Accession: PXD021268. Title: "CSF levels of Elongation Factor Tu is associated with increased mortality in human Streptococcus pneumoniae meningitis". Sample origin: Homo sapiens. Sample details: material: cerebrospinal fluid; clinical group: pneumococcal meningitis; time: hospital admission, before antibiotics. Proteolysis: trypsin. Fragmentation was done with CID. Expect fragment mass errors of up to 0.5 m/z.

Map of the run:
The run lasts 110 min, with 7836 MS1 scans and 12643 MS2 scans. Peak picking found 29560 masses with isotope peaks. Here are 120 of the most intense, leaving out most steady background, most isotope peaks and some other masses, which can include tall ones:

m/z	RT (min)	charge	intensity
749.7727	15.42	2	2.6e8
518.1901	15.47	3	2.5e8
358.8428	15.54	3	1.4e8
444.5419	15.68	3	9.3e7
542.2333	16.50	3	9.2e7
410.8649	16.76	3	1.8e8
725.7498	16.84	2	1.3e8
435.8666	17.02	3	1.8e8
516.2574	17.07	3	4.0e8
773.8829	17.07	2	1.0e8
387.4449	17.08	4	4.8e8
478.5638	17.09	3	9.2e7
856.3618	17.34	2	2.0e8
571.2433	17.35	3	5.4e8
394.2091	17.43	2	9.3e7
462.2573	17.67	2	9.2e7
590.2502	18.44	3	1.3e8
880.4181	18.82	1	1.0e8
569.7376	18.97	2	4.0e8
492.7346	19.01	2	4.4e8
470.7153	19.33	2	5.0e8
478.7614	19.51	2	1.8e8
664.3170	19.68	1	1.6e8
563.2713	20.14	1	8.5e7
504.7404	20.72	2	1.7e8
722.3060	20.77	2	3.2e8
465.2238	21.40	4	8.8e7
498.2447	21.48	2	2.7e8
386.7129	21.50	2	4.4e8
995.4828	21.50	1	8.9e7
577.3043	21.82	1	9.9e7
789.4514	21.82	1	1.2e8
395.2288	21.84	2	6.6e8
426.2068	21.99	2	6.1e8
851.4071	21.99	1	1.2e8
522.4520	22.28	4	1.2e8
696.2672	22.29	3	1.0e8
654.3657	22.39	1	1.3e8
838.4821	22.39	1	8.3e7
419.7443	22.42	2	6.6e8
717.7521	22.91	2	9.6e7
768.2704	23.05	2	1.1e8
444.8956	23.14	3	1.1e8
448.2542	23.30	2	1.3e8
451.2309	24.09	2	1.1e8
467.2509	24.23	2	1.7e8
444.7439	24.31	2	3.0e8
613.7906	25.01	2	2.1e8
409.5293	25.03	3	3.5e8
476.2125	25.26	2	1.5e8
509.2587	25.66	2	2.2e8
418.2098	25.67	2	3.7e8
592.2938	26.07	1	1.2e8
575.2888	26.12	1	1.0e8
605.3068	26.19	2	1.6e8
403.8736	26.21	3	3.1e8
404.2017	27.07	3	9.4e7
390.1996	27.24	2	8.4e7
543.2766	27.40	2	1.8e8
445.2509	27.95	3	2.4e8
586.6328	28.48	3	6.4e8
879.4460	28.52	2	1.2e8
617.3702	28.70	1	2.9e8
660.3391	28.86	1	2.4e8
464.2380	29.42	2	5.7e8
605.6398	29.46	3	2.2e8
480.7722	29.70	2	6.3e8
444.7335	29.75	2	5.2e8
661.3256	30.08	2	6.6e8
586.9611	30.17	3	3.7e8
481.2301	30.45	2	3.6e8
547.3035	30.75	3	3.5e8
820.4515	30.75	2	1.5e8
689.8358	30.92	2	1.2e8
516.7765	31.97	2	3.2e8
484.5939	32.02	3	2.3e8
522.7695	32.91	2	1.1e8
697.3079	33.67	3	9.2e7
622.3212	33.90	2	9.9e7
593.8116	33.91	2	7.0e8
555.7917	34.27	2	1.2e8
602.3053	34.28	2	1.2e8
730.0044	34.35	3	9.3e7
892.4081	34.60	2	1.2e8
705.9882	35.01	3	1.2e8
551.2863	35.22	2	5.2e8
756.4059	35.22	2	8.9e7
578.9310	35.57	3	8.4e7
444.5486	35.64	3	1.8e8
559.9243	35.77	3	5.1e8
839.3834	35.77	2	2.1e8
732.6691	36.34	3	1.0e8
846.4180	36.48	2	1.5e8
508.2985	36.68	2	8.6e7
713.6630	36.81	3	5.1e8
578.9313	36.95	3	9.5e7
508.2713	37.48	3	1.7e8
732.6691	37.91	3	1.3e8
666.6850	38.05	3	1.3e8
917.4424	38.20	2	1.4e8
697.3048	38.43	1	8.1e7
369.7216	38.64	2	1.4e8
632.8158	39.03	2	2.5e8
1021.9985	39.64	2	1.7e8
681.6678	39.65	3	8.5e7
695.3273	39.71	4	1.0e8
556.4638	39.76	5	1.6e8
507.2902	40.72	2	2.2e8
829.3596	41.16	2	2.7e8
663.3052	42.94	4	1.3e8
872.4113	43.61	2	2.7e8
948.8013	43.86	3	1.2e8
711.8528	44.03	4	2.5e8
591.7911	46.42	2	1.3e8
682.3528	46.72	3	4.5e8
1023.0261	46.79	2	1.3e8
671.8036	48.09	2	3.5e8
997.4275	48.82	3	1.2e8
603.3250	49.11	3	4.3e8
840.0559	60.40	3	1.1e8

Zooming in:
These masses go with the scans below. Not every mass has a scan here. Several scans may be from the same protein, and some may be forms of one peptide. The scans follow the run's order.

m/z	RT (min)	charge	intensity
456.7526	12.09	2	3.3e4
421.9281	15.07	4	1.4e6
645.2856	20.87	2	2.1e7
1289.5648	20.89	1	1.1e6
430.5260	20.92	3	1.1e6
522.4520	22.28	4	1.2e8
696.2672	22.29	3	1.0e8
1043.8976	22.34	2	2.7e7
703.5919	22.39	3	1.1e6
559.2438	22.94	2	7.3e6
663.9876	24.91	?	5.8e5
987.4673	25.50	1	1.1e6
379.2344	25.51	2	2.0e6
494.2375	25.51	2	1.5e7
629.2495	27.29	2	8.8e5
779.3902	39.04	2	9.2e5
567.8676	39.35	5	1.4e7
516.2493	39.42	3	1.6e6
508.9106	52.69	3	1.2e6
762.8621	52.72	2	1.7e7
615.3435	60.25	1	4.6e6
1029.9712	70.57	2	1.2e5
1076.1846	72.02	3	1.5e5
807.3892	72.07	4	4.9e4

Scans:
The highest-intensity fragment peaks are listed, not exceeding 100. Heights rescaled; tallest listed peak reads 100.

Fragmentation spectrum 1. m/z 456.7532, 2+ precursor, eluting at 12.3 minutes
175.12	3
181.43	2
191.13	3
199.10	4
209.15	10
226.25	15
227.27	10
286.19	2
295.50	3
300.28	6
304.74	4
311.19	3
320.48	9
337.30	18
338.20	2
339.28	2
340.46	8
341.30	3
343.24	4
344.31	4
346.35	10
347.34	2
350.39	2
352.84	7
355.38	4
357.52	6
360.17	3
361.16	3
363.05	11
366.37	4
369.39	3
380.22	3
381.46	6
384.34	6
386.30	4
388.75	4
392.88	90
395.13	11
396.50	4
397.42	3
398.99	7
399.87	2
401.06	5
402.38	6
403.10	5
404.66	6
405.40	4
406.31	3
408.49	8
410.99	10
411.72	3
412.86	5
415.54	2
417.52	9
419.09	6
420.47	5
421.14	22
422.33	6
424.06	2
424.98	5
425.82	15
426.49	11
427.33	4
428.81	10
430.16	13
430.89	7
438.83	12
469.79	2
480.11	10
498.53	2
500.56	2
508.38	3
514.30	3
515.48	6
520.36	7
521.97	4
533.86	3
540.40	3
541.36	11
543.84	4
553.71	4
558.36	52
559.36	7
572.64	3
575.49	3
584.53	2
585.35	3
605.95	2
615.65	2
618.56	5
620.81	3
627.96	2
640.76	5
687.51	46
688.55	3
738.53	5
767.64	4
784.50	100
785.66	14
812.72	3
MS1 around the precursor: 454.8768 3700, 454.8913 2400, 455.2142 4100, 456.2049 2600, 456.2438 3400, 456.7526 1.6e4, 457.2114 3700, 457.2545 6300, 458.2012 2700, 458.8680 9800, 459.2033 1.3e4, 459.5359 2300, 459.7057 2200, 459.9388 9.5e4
Peak assignments: 175.12 y1; 209.15 b2-NH3; 226.25 b2; 337.30 b3-H2O; 346.35 y3; 355.38 b3; 392.88 y7++; 541.36 y5-NH3; 558.36 y5; 559.36 y5 iso1; 687.51 y6; 688.55 y6 iso1; 738.53 b7; 784.50 y7; 785.66 y7 iso1
Assignment: KPELVNGR (prob. 0.25) or [Carbamidomethyl]-APNVVVTR (prob. 0.20) or other (prob. 0.55)

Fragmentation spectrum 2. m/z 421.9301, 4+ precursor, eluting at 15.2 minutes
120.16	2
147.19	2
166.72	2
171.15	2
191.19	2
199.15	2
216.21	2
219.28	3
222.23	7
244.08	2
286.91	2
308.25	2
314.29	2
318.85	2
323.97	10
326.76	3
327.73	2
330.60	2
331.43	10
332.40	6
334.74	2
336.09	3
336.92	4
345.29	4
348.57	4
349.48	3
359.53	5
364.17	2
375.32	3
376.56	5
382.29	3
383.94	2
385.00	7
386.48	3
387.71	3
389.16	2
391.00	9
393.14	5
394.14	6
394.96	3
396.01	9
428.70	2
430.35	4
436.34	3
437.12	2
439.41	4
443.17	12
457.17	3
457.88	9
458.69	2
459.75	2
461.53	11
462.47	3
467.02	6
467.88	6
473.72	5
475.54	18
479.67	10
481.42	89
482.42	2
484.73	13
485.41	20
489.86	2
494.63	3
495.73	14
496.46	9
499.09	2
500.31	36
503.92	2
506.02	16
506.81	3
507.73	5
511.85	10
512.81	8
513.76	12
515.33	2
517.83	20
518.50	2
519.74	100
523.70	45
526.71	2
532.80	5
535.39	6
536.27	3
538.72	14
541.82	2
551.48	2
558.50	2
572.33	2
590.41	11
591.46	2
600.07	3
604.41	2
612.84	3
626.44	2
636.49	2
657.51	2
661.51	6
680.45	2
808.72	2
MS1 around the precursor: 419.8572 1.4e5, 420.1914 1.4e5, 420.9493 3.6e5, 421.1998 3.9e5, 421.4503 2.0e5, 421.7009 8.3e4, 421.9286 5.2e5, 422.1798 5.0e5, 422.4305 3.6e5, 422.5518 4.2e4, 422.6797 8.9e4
Peak assignments: 120.16 F immonium; 331.43 y6++; 443.17 y11+++ or y4-H2O; 481.42 y12+++; 484.73 y8++; 513.76 b13+++ or y13-H2O+++; 519.74 y13+++; 590.41 y5; 591.46 y5 iso1
Assignment: [Carbamidomethyl]-ADDKETC[Carbamidomethyl]FAEEGKK (prob. 0.55) or AD[Carbamidomethyl]DKETC[Carbamidomethyl]FAEEGKK (prob. 0.05) or other (prob. 0.40)
From: Albumin (ALB, P02768), if the peptide is right

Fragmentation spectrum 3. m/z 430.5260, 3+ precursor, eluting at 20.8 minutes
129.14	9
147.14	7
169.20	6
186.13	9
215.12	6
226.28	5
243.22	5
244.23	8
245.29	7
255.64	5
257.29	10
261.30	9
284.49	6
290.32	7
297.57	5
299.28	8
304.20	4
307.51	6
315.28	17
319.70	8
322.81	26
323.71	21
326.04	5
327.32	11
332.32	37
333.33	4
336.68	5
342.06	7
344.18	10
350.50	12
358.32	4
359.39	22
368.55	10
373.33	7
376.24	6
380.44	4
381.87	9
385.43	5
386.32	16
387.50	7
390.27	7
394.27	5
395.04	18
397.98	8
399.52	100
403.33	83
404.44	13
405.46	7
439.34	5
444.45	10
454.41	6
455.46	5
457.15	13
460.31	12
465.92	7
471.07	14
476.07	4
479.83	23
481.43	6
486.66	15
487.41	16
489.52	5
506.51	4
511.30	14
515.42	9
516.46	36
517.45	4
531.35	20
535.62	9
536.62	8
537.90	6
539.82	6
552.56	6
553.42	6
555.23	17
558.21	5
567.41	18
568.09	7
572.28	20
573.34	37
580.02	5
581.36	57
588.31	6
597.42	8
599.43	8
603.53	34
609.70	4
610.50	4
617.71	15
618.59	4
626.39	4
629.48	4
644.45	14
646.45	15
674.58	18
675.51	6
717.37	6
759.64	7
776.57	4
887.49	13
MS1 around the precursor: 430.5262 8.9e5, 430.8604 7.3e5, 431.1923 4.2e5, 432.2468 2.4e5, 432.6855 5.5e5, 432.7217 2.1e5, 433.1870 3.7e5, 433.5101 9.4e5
Peak assignments: 129.14 b2; 147.14 y1; 243.22 y2-H2O; 244.23 y2-NH3; 261.30 y2; 322.81 b7++; 332.32 y3; 359.39 y7++; 386.32 y4-NH3; 403.33 y4; 404.44 y4 iso1; 444.45 b9++; 460.31 b5; 479.83 b10++; 515.42 b11++; 531.35 y5; 572.28 b12++ or y11-H2O++; 573.34 b6; 581.36 y11++; 626.39 b7-H2O; 644.45 b7; 646.45 y6; 717.37 y7; 887.49 b9
Assignment: GAEDSLADQAANK (prob. 0.99)
From: Serum amyloid A-2 protein (SAA2, P0DJI9)

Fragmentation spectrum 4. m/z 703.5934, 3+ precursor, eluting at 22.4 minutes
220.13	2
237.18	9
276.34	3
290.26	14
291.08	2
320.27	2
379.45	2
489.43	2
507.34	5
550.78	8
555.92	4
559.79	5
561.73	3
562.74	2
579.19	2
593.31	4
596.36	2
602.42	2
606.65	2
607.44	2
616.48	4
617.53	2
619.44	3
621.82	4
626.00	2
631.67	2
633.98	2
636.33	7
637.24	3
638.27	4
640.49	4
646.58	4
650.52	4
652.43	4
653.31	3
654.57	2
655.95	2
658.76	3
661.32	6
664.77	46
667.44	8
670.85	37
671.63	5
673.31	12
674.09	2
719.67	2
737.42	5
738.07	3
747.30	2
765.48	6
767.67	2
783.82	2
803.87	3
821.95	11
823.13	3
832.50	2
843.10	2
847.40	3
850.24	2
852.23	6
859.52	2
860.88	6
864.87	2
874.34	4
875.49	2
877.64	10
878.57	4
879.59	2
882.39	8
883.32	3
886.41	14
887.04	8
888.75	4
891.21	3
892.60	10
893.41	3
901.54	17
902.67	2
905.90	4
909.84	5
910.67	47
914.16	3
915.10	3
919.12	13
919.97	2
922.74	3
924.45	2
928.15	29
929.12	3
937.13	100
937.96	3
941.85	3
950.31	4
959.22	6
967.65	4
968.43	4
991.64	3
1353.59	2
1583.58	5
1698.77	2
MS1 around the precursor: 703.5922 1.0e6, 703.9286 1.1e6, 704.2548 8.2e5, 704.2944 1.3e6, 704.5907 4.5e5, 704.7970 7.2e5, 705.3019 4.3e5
Peak assignments: none made
Assignment: unassigned

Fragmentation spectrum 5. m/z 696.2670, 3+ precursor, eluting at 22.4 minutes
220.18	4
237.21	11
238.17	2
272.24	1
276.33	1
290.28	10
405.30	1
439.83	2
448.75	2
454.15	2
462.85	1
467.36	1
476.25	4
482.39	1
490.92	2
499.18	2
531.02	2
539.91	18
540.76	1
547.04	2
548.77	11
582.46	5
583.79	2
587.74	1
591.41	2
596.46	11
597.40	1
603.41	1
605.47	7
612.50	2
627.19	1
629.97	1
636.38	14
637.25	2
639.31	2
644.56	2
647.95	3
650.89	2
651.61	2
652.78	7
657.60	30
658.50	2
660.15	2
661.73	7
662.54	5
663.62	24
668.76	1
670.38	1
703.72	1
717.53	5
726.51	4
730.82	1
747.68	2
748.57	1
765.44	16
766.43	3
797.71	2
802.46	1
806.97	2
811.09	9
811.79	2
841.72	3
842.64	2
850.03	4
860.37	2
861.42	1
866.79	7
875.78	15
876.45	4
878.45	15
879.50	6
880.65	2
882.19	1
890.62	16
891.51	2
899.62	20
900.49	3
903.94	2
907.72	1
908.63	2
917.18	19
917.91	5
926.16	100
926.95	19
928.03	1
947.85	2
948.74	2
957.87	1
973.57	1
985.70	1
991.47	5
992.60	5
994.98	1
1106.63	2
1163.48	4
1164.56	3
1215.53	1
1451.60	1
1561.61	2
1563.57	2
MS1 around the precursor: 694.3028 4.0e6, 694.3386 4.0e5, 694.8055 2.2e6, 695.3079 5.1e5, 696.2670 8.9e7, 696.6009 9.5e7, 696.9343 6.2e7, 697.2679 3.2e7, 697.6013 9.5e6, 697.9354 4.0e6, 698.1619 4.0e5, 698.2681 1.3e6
Peak assignments: 237.21 b2; 290.28 y2; 439.83 y7++; 476.25 y4; 539.91 b9-H2O++; 548.77 b9++; 582.46 y10++; 596.46 b10-H2O++; 605.47 b10++; 636.38 y5; 637.25 y5 iso1; 650.89 y11++; 657.60 y16-H2O+++; 663.62 y16+++; 717.53 b12-H2O++; 726.51 b12++; 765.44 y6; 766.43 y6 iso1; 811.09 y13++; 875.78 y14++; 878.45 y7; 879.50 y7 iso1; 890.62 b15-H2O++; 899.62 b15++; 917.18 y15-H2O++; 926.16 y15++; 991.47 y8; 1106.63 y9; 1163.48 y10; 1164.56 y10 iso1
Assignment: VHTEC[Carbamidomethyl]C[Carbamidomethyl]HGDLLEC[Carbamidomethyl]ADDR (prob. 0.99)
From: Albumin (ALB, P02768)

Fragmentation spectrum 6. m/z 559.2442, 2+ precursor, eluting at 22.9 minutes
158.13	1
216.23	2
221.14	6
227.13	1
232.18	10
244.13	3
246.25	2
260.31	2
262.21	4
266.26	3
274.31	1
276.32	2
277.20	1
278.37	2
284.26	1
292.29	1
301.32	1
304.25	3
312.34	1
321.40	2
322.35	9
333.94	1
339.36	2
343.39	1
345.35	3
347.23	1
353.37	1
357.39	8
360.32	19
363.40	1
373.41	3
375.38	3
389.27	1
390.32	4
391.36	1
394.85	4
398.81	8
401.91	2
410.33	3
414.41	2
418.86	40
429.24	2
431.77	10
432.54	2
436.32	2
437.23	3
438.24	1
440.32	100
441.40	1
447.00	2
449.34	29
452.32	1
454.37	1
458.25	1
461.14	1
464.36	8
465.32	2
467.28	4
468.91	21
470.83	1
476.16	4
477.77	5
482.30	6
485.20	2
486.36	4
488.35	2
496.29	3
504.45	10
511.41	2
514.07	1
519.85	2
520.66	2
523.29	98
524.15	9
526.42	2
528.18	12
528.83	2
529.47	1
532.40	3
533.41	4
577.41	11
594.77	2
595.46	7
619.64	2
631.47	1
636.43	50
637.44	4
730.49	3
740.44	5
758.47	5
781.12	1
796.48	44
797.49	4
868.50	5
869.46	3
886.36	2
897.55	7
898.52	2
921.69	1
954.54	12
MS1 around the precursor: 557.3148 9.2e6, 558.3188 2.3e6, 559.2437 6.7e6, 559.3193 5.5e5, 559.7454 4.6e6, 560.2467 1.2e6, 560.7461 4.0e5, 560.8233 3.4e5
Peak assignments: 221.14 b2; 232.18 y2; 262.21 y4++; 304.25 b3-H2O; 322.35 b3; 360.32 y3; 398.81 y6++; 440.32 y7-H2O++; 449.34 y7++; 464.36 b4-H2O; 465.32 b4-H2O iso1; 468.91 y8-H2O++; 482.30 b4; 523.29 y4; 524.15 y4 iso1; 577.41 b5-H2O; 595.46 b5; 636.43 y5; 637.44 y5 iso1; 740.44 b6-H2O; 758.47 b6; 796.48 y6; 797.49 y6 iso1; 868.50 b7-H2O; 897.55 y7; 898.52 y7 iso1; 954.54 y8
Assignment: YGTC[Carbamidomethyl]IYQGR (prob. 0.99)
From: Neutrophil defensin 3 (DEFA3, P59666) (or a close relative)

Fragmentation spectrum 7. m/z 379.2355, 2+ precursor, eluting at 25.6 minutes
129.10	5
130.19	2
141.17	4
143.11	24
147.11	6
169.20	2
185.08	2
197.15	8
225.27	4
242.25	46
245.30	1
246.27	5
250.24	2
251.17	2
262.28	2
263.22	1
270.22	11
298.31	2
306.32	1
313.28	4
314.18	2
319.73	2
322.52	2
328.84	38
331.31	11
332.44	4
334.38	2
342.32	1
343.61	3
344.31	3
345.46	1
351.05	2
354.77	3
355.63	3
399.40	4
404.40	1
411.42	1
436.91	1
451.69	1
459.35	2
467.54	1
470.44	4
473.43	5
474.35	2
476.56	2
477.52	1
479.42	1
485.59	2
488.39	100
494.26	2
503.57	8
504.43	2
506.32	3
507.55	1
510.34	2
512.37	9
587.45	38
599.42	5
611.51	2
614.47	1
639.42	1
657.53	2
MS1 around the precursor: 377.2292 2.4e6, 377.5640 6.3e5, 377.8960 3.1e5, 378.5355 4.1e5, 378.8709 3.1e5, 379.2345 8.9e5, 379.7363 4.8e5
Peak assignments: 129.10 y1-H2O; 143.11 a2; 147.11 y1; 242.25 a3; 246.27 y2; 270.22 b3; 399.40 b4; 470.44 y4-H2O; 488.39 y4; 512.37 b5; 587.45 y5
Assignment: VAVELVK (prob. 0.95)
From: Serine/threonine-protein kinase ATR (ATR, Q13535)

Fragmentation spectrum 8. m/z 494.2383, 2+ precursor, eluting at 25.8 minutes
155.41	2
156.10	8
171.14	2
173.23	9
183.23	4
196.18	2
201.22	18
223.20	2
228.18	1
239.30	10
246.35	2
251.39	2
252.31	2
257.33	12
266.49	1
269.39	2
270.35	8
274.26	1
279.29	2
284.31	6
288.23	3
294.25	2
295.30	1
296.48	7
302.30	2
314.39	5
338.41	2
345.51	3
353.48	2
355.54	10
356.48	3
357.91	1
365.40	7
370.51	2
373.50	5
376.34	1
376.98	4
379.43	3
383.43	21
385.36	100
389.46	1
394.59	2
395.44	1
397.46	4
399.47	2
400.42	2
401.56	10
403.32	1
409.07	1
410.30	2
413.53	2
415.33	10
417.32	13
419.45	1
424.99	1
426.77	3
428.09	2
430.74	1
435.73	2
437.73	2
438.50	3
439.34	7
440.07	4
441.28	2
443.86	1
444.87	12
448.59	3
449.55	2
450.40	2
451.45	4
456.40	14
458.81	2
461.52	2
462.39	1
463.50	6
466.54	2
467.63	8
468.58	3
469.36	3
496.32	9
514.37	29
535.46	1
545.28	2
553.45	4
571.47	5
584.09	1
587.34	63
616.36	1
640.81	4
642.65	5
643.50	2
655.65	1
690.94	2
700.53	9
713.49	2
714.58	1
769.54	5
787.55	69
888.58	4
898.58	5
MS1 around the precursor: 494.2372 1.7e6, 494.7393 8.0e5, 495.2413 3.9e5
Peak assignments: 156.10 y1; 173.23 a2; 183.23 b2-H2O; 201.22 b2; 239.30 y2-H2O; 257.33 y2; 270.35 b3-H2O; 288.23 b3; 383.43 b4-H2O; 385.36 y7-H2O++; 401.56 b4; 417.32 y3; 444.87 y8++; 456.40 y4-H2O; 496.32 b5-H2O; 514.37 b5; 553.45 b6-H2O; 571.47 b6; 587.34 y5; 700.53 y6; 769.54 y7-H2O; 787.55 y7; 888.58 y8
Assignment: VTSLLGC[Carbamidomethyl]TH (prob. 0.99)
From: Hemopexin (HPX, P02790)

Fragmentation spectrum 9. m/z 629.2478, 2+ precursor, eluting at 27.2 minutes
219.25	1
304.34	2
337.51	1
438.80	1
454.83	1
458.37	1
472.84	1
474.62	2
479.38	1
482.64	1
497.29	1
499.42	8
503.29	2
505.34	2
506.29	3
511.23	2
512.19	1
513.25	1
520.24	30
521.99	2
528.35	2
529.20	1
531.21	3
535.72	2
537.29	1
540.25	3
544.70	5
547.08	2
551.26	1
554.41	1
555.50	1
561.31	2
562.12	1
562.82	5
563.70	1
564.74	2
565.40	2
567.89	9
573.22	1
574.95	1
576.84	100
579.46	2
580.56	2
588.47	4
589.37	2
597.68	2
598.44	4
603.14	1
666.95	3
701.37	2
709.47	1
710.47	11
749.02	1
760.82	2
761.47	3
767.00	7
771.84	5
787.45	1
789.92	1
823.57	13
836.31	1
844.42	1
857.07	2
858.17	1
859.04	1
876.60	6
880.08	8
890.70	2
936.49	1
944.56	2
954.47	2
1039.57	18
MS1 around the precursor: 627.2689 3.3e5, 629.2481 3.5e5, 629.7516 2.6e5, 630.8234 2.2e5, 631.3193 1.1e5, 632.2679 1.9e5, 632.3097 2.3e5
Peak assignments: 520.24 b8++; 567.89 b9-H2O++; 576.84 b9++; 761.47 b6; 876.60 b7; 1039.57 b8
Assignment: RM[Oxidation]PC[Carbamidomethyl]AEDYLS (prob. 0.99)
From: Albumin (ALB, P02768)

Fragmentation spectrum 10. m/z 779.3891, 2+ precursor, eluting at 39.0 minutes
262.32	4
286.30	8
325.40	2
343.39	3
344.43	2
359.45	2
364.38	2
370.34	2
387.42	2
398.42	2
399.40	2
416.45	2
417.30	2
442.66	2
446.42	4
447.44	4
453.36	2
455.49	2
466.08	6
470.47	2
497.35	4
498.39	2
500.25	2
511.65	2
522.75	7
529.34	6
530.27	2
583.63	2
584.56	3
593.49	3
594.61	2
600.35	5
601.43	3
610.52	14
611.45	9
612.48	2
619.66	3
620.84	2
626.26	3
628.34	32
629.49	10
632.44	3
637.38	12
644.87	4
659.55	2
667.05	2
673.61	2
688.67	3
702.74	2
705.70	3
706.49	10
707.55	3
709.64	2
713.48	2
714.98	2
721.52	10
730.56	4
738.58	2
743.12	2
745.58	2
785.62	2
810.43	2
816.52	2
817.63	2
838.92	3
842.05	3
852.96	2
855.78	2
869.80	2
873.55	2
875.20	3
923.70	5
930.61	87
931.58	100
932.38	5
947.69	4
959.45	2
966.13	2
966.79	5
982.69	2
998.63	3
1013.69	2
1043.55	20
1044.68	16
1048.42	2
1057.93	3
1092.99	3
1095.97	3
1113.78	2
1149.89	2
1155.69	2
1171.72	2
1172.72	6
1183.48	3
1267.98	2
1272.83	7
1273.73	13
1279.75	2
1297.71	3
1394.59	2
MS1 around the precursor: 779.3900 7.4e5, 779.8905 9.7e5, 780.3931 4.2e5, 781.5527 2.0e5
Peak assignments: 262.32 y2; 286.30 b2; 359.45 a3; 446.42 y4; 497.35 b4-H2O; 600.35 a5; 610.52 b5-H2O; 628.34 b5; 629.49 b5 iso1; 930.61 y8; 1043.55 y9; 1044.68 y9 iso1; 1272.83 y11
Assignment: VWTQLPQC[Carbamidomethyl]VAIDK (prob. 0.99)
From: Complement factor H (CFH, P08603)

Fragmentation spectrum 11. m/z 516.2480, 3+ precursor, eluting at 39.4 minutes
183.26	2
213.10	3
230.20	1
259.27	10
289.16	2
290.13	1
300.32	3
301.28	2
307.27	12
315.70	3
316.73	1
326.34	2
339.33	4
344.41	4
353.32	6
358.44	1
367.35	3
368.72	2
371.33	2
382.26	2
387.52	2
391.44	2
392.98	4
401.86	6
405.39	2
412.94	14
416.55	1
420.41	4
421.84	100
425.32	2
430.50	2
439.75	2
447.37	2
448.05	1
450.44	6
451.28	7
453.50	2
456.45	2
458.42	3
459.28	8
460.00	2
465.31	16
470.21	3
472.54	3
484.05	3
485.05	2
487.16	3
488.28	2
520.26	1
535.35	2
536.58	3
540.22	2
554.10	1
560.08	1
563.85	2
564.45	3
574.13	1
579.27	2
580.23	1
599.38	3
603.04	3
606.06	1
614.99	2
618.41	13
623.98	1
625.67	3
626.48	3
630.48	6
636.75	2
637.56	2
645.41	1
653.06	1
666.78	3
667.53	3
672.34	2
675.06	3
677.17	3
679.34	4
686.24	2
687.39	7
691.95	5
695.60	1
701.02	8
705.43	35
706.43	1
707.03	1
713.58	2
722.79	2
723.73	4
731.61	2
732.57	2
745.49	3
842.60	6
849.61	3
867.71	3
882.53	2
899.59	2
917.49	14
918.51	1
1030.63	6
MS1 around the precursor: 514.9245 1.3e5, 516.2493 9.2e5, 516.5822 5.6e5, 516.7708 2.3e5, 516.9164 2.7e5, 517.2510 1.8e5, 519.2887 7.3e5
Peak assignments: 259.27 y4++; 307.27 y2; 353.32 b6++; 401.86 b7++; 412.94 y7-H2O++; 421.84 y7++; 459.28 b8++; 465.31 y8++; 564.45 b10++; 618.41 b5; 630.48 y5; 687.39 b6-H2O; 701.02 b12++; 705.43 b6; 706.43 b6 iso1; 745.49 y6; 842.60 y7; 917.49 b8; 918.51 b8 iso1; 1030.63 b9
Assignment: YHFGLSPDLPIC[Carbamidomethyl]K (prob. 0.99)
From: Complement factor H (CFH, P08603)

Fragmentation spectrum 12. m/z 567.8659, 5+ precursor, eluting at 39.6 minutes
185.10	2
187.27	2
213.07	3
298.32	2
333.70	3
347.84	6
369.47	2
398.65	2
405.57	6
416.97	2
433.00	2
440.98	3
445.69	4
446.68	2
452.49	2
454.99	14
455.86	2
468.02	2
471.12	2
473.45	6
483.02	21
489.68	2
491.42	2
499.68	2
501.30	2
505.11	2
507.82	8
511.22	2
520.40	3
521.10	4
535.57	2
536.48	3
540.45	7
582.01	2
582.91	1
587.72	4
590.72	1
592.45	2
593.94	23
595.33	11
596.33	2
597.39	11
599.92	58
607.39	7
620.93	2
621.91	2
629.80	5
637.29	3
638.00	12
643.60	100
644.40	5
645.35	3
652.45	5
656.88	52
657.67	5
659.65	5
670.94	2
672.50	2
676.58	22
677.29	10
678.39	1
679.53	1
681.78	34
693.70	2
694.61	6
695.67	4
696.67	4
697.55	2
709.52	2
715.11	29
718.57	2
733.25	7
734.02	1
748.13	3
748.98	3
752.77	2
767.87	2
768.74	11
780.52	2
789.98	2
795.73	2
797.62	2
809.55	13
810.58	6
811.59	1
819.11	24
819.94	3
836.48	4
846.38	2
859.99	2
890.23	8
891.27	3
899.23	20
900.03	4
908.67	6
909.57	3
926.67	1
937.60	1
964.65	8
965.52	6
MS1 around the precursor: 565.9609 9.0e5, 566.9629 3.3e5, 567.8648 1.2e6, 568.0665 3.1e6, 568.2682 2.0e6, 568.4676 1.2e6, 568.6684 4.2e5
Peak assignments: 454.99 b8++; 593.94 y14-H2O+++; 595.33 b5; 596.33 b5 iso1; 599.92 y14+++; 643.60 y15+++; 677.29 b12-H2O++ or b6-NH3; 694.61 b6; 715.11 y17+++ or b18+++; 768.74 y12++; 809.55 b7; 810.58 b7 iso1; 819.11 y13++; 899.23 y14++; 908.67 b8; 909.57 b8 iso1; 964.65 y15++
Assignment: LVRPEVDVMC[Carbamidomethyl]TAFHDNEETFLK[Carbamidomethyl]K (prob. 0.20) or LVRPEVDVMC[Carbamidomethyl]TAFHD[Carbamidomethyl]NEETFLKK (prob. 0.10) or LVRPEVDVMC[Carbamidomethyl]TAFHDNE[Carbamidomethyl]ETFLKK (prob. 0.10) or LVRPEVDVMC[Carbamidomethyl]TAFHDNEE[Carbamidomethyl]TFLKK (prob. 0.10) or other (prob. 0.50)
From: Albumin (ALB, P02768), if the peptide is right

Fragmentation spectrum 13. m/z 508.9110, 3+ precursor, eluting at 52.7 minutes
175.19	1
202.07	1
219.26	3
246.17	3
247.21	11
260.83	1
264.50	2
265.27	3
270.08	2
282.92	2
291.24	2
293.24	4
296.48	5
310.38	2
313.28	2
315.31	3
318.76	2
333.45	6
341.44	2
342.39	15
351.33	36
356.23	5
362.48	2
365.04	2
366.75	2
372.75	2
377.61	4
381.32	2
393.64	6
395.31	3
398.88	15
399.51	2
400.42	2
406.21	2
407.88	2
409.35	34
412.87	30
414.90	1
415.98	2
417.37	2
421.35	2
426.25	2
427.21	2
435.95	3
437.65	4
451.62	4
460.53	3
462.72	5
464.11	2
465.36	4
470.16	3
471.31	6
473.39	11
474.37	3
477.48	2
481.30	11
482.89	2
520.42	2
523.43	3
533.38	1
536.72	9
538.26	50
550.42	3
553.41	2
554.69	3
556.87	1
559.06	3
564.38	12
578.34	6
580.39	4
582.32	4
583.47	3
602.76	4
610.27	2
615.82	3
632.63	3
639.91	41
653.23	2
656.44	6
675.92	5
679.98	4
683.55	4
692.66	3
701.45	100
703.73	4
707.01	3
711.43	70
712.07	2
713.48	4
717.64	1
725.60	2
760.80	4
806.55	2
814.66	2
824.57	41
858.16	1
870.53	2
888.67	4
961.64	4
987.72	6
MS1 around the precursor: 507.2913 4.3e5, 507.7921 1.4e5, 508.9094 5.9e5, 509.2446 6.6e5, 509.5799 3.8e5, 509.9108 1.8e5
Peak assignments: 219.26 a2; 246.17 y2; 247.21 b2; 342.39 b3-H2O or y5-H2O++; 351.33 y5++; 356.23 b6++; 398.88 y6-H2O++; 407.88 y6++; 409.35 y3; 412.87 b7++; 481.30 y7++; 538.26 y4; 564.38 b5; 639.91 y10++; 675.92 b11++; 701.45 y5; 711.43 b6; 713.48 y11++; 824.57 b7; 961.64 y7; 987.72 b8
Assignment: VFLGM[Oxidation]FLYEYAR (prob. 0.99)
From: Albumin (ALB, P02768)

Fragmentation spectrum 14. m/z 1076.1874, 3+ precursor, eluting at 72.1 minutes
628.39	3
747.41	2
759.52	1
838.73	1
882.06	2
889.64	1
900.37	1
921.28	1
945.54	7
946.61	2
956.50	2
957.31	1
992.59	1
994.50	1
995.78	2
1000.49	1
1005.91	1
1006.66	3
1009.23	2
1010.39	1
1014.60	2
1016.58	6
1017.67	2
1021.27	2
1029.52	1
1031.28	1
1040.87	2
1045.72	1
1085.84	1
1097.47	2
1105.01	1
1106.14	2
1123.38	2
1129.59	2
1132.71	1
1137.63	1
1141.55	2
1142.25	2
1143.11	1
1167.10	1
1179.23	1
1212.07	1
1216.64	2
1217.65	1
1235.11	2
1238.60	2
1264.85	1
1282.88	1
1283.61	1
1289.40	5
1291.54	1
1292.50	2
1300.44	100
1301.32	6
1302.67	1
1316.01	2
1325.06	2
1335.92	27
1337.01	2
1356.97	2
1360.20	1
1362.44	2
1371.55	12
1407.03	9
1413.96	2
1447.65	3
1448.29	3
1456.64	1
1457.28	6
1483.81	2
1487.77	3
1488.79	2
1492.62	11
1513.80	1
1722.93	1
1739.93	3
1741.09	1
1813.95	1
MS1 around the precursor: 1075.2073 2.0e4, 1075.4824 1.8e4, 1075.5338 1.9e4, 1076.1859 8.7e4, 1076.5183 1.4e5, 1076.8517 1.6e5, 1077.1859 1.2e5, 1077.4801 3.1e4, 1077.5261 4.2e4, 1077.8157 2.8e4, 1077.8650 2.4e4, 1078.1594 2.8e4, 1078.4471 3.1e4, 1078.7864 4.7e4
Peak assignments: 628.39 b7; 945.54 y8; 946.61 y8 iso1; 1016.58 y9; 1017.67 y9 iso1; 1123.38 y21++; 1141.55 b23++; 1216.64 y11; 1217.65 y11 iso1; 1300.44 y24++; 1335.92 y25++; 1371.55 y26++; 1407.03 y27++; 1487.77 b15; 1488.79 b15 iso1; 1492.62 b29++; 1739.93 y16; 1741.09 y16 iso1
Assignment: ADEVAAAPEQIAADIPEVVVSLAWDESLAPK with a sodium ion in place of a proton (+21.982 Da) (unlocalised) (prob. 0.90)
From: Neutrophil defensin 3 (DEFA3, P59666) (or a close relative)

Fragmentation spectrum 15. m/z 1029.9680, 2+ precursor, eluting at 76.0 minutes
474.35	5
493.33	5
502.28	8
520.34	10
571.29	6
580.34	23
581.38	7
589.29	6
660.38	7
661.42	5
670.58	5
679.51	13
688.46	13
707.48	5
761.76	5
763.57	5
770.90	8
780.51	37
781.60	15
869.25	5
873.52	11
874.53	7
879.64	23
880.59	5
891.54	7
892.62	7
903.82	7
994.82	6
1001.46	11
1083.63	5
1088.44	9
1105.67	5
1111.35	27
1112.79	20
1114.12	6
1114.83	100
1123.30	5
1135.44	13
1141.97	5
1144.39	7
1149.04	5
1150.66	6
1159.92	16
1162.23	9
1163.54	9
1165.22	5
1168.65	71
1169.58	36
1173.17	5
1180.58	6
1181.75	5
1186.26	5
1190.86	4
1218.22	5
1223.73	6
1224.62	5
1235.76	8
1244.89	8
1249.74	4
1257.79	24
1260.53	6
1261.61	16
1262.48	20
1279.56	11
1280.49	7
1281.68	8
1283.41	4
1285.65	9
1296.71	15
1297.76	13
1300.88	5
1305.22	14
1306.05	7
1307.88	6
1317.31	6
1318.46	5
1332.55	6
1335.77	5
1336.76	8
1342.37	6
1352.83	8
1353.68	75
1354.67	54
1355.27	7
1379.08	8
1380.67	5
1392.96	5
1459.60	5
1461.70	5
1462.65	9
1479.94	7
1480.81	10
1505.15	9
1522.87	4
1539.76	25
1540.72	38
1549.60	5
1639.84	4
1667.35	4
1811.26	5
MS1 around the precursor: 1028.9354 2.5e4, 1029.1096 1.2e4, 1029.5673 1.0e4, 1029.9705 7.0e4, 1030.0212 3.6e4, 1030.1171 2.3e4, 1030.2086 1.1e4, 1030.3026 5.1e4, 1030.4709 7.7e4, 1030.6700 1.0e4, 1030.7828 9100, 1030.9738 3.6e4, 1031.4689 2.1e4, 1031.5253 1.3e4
Peak assignments: none made
Assignment: unidentified

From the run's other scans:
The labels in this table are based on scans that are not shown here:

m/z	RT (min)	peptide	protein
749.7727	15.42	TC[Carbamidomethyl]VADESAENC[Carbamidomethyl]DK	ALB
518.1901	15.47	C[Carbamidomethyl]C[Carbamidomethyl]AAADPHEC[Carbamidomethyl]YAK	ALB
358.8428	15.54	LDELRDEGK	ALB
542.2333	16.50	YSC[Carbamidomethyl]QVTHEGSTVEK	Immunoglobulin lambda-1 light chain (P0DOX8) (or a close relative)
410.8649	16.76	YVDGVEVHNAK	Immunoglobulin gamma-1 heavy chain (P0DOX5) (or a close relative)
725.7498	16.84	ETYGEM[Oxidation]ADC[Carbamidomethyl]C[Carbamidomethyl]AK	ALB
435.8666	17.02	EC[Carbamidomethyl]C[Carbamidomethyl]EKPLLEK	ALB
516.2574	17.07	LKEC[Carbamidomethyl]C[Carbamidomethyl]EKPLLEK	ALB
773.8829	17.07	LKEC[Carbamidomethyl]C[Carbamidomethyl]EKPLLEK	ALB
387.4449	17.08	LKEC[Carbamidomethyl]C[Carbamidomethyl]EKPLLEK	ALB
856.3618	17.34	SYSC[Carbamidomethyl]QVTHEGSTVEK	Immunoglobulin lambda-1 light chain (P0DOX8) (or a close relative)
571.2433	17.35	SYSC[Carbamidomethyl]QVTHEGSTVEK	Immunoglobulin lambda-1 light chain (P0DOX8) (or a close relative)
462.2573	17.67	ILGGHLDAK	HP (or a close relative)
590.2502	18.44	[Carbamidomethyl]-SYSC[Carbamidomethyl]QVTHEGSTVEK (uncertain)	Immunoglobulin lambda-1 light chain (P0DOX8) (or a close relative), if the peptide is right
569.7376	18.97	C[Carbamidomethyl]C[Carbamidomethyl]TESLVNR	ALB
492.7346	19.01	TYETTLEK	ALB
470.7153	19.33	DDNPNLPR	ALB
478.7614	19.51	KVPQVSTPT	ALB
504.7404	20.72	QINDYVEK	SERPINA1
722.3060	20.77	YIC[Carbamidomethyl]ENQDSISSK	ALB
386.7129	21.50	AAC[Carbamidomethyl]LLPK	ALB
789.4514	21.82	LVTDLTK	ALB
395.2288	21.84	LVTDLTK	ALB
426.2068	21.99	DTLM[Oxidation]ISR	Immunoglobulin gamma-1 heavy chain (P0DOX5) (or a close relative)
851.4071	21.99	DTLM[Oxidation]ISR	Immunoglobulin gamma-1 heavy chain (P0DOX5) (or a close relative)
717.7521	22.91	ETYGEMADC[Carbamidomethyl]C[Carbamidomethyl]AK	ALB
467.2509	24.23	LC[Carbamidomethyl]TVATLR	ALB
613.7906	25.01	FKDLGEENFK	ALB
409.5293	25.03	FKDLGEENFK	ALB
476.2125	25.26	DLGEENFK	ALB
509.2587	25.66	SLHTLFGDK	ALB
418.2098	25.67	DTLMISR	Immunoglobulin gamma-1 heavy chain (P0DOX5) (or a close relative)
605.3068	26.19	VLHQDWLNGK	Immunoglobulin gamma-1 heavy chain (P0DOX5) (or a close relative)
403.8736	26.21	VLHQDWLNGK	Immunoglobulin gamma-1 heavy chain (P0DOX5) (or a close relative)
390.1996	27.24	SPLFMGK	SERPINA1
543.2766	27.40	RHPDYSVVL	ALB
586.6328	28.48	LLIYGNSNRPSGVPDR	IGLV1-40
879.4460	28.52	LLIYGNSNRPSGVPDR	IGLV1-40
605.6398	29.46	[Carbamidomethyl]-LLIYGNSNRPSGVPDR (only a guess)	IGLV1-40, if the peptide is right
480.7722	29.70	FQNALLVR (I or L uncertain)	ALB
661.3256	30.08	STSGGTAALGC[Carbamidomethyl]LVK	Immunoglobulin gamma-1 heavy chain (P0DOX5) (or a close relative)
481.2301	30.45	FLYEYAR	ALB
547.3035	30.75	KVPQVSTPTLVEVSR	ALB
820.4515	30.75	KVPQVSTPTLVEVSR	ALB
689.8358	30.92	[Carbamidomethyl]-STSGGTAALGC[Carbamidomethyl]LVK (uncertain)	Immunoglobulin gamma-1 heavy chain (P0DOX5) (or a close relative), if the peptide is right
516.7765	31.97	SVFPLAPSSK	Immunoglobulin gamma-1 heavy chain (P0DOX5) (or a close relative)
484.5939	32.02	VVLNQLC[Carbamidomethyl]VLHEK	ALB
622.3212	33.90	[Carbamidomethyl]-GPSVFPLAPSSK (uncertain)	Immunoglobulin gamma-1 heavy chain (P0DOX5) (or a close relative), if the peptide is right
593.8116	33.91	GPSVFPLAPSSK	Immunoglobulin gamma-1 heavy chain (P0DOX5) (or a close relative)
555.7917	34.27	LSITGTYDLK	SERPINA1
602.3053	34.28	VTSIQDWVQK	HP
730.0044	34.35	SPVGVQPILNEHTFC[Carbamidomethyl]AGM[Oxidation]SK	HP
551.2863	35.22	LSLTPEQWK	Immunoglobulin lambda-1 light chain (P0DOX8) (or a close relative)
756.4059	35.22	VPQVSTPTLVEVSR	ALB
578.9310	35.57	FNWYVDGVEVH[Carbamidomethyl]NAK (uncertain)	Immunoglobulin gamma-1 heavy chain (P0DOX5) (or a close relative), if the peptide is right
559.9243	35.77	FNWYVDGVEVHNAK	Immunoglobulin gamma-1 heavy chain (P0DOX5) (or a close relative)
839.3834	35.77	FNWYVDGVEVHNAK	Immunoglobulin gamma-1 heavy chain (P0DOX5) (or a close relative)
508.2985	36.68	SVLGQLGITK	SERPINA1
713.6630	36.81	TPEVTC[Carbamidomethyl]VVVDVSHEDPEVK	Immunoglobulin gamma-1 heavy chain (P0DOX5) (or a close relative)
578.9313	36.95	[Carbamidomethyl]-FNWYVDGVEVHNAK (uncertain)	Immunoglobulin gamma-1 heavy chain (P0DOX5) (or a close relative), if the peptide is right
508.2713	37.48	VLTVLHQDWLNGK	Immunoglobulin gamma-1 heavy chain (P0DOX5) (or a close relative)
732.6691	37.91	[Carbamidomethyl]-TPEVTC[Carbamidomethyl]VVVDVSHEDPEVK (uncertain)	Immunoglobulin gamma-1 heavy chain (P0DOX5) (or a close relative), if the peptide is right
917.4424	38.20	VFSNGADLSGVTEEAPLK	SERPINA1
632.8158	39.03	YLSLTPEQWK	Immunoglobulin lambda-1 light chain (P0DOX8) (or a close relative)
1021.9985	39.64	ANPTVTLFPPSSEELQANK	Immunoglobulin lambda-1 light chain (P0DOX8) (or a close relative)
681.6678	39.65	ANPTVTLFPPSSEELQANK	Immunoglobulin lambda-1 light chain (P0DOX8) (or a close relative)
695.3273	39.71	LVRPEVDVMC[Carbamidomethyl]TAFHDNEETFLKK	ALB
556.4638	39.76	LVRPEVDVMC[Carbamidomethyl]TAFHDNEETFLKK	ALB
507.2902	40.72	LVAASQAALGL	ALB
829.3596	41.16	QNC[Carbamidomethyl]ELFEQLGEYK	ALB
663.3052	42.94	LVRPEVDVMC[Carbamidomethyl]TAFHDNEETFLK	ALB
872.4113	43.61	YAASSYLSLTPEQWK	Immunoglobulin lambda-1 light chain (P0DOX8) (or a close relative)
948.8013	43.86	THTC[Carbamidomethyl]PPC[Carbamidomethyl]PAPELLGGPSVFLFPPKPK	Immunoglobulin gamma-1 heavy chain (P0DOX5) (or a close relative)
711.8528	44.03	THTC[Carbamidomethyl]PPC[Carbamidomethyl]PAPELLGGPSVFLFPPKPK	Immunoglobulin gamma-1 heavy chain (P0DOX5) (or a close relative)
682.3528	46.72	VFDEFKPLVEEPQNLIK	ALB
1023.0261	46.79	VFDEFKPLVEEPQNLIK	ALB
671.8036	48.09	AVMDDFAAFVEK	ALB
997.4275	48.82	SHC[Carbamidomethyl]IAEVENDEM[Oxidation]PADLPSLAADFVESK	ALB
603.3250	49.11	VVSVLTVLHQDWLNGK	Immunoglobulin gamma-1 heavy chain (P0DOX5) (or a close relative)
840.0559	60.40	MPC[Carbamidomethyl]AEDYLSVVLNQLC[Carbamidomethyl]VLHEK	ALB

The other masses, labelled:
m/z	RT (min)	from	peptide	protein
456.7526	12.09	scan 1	KPELVNGR (only a guess)	-
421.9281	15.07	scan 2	[Carbamidomethyl]-ADDKETC[Carbamidomethyl]FAEEGKK (uncertain)	ALB, if the peptide is right
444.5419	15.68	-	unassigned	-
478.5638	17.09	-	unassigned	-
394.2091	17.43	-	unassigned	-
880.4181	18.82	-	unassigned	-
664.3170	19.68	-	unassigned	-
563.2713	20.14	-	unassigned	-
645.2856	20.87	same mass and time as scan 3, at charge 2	GAEDSLADQAANK	SAA2
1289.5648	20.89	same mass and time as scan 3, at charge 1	GAEDSLADQAANK	SAA2
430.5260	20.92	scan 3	GAEDSLADQAANK	SAA2
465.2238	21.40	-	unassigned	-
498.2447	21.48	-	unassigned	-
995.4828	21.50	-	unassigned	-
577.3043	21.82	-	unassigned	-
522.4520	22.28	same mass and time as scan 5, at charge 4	VHTEC[Carbamidomethyl]C[Carbamidomethyl]HGDLLEC[Carbamidomethyl]ADDR	ALB
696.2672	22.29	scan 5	VHTEC[Carbamidomethyl]C[Carbamidomethyl]HGDLLEC[Carbamidomethyl]ADDR	ALB
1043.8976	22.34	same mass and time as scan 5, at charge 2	VHTEC[Carbamidomethyl]C[Carbamidomethyl]HGDLLEC[Carbamidomethyl]ADDR	ALB
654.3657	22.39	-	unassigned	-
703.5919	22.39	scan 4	unassigned	-
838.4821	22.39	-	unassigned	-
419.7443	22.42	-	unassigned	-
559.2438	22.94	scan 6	YGTC[Carbamidomethyl]IYQGR	DEFA3 (or a close relative)
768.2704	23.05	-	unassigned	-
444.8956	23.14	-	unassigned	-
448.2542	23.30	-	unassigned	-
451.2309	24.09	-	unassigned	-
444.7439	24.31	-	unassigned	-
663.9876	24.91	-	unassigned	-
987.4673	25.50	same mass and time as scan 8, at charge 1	VTSLLGC[Carbamidomethyl]TH	HPX
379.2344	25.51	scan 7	VAVELVK	ATR
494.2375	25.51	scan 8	VTSLLGC[Carbamidomethyl]TH	HPX
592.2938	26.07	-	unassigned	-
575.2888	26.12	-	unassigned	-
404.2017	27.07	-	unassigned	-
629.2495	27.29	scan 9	RM[Oxidation]PC[Carbamidomethyl]AEDYLS	ALB
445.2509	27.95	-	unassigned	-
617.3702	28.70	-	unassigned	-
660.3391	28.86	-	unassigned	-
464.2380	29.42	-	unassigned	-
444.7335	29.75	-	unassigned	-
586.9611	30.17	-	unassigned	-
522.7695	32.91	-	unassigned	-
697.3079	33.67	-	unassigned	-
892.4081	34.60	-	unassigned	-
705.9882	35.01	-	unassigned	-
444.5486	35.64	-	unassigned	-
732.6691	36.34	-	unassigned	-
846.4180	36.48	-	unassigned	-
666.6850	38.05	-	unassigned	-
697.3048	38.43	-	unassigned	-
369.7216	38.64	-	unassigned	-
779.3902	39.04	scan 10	VWTQLPQC[Carbamidomethyl]VAIDK	CFH
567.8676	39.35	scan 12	LVRPEVDVMC[Carbamidomethyl]TAFHDNEETFLK[Carbamidomethyl]K (only a guess)	ALB, if the peptide is right
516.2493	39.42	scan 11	YHFGLSPDLPIC[Carbamidomethyl]K	CFH
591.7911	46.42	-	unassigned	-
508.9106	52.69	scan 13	VFLGM[Oxidation]FLYEYAR	ALB
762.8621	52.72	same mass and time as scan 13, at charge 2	VFLGM[Oxidation]FLYEYAR	ALB
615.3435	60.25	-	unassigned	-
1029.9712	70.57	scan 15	unassigned	-
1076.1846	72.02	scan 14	ADEVAAAPEQIAADIPEVVVSLAWDESLAPK with a sodium ion in place of a proton (+21.982 Da) (unlocalised)	DEFA3 (or a close relative)
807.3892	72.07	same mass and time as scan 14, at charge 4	ADEVAAAPEQIAADIPEVVVSLAWDESLAPK, carrying a sodium ion in place of a proton (+21.982 Da) at an undetermined site	DEFA3 (or a close relative)

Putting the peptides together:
- Scans 5, 9 and 13: 3 peptides of Albumin (ALB, P02768). These scans cover residues 265-281, 349-360 and 469-478 of its 609 residues. Scans 2 and 12 may belong here too.
- Scans 6 and 14: 2 peptides of Neutrophil defensin 3 (DEFA3, P59666). These scans cover residues 26-56 and 80-88 of its 94 residues. Each could also come from a close relative.
- Scans 10 and 11: 2 peptides of Complement factor H (CFH, P08603). These scans cover residues 612-624 and 737-749 of its 1231 residues.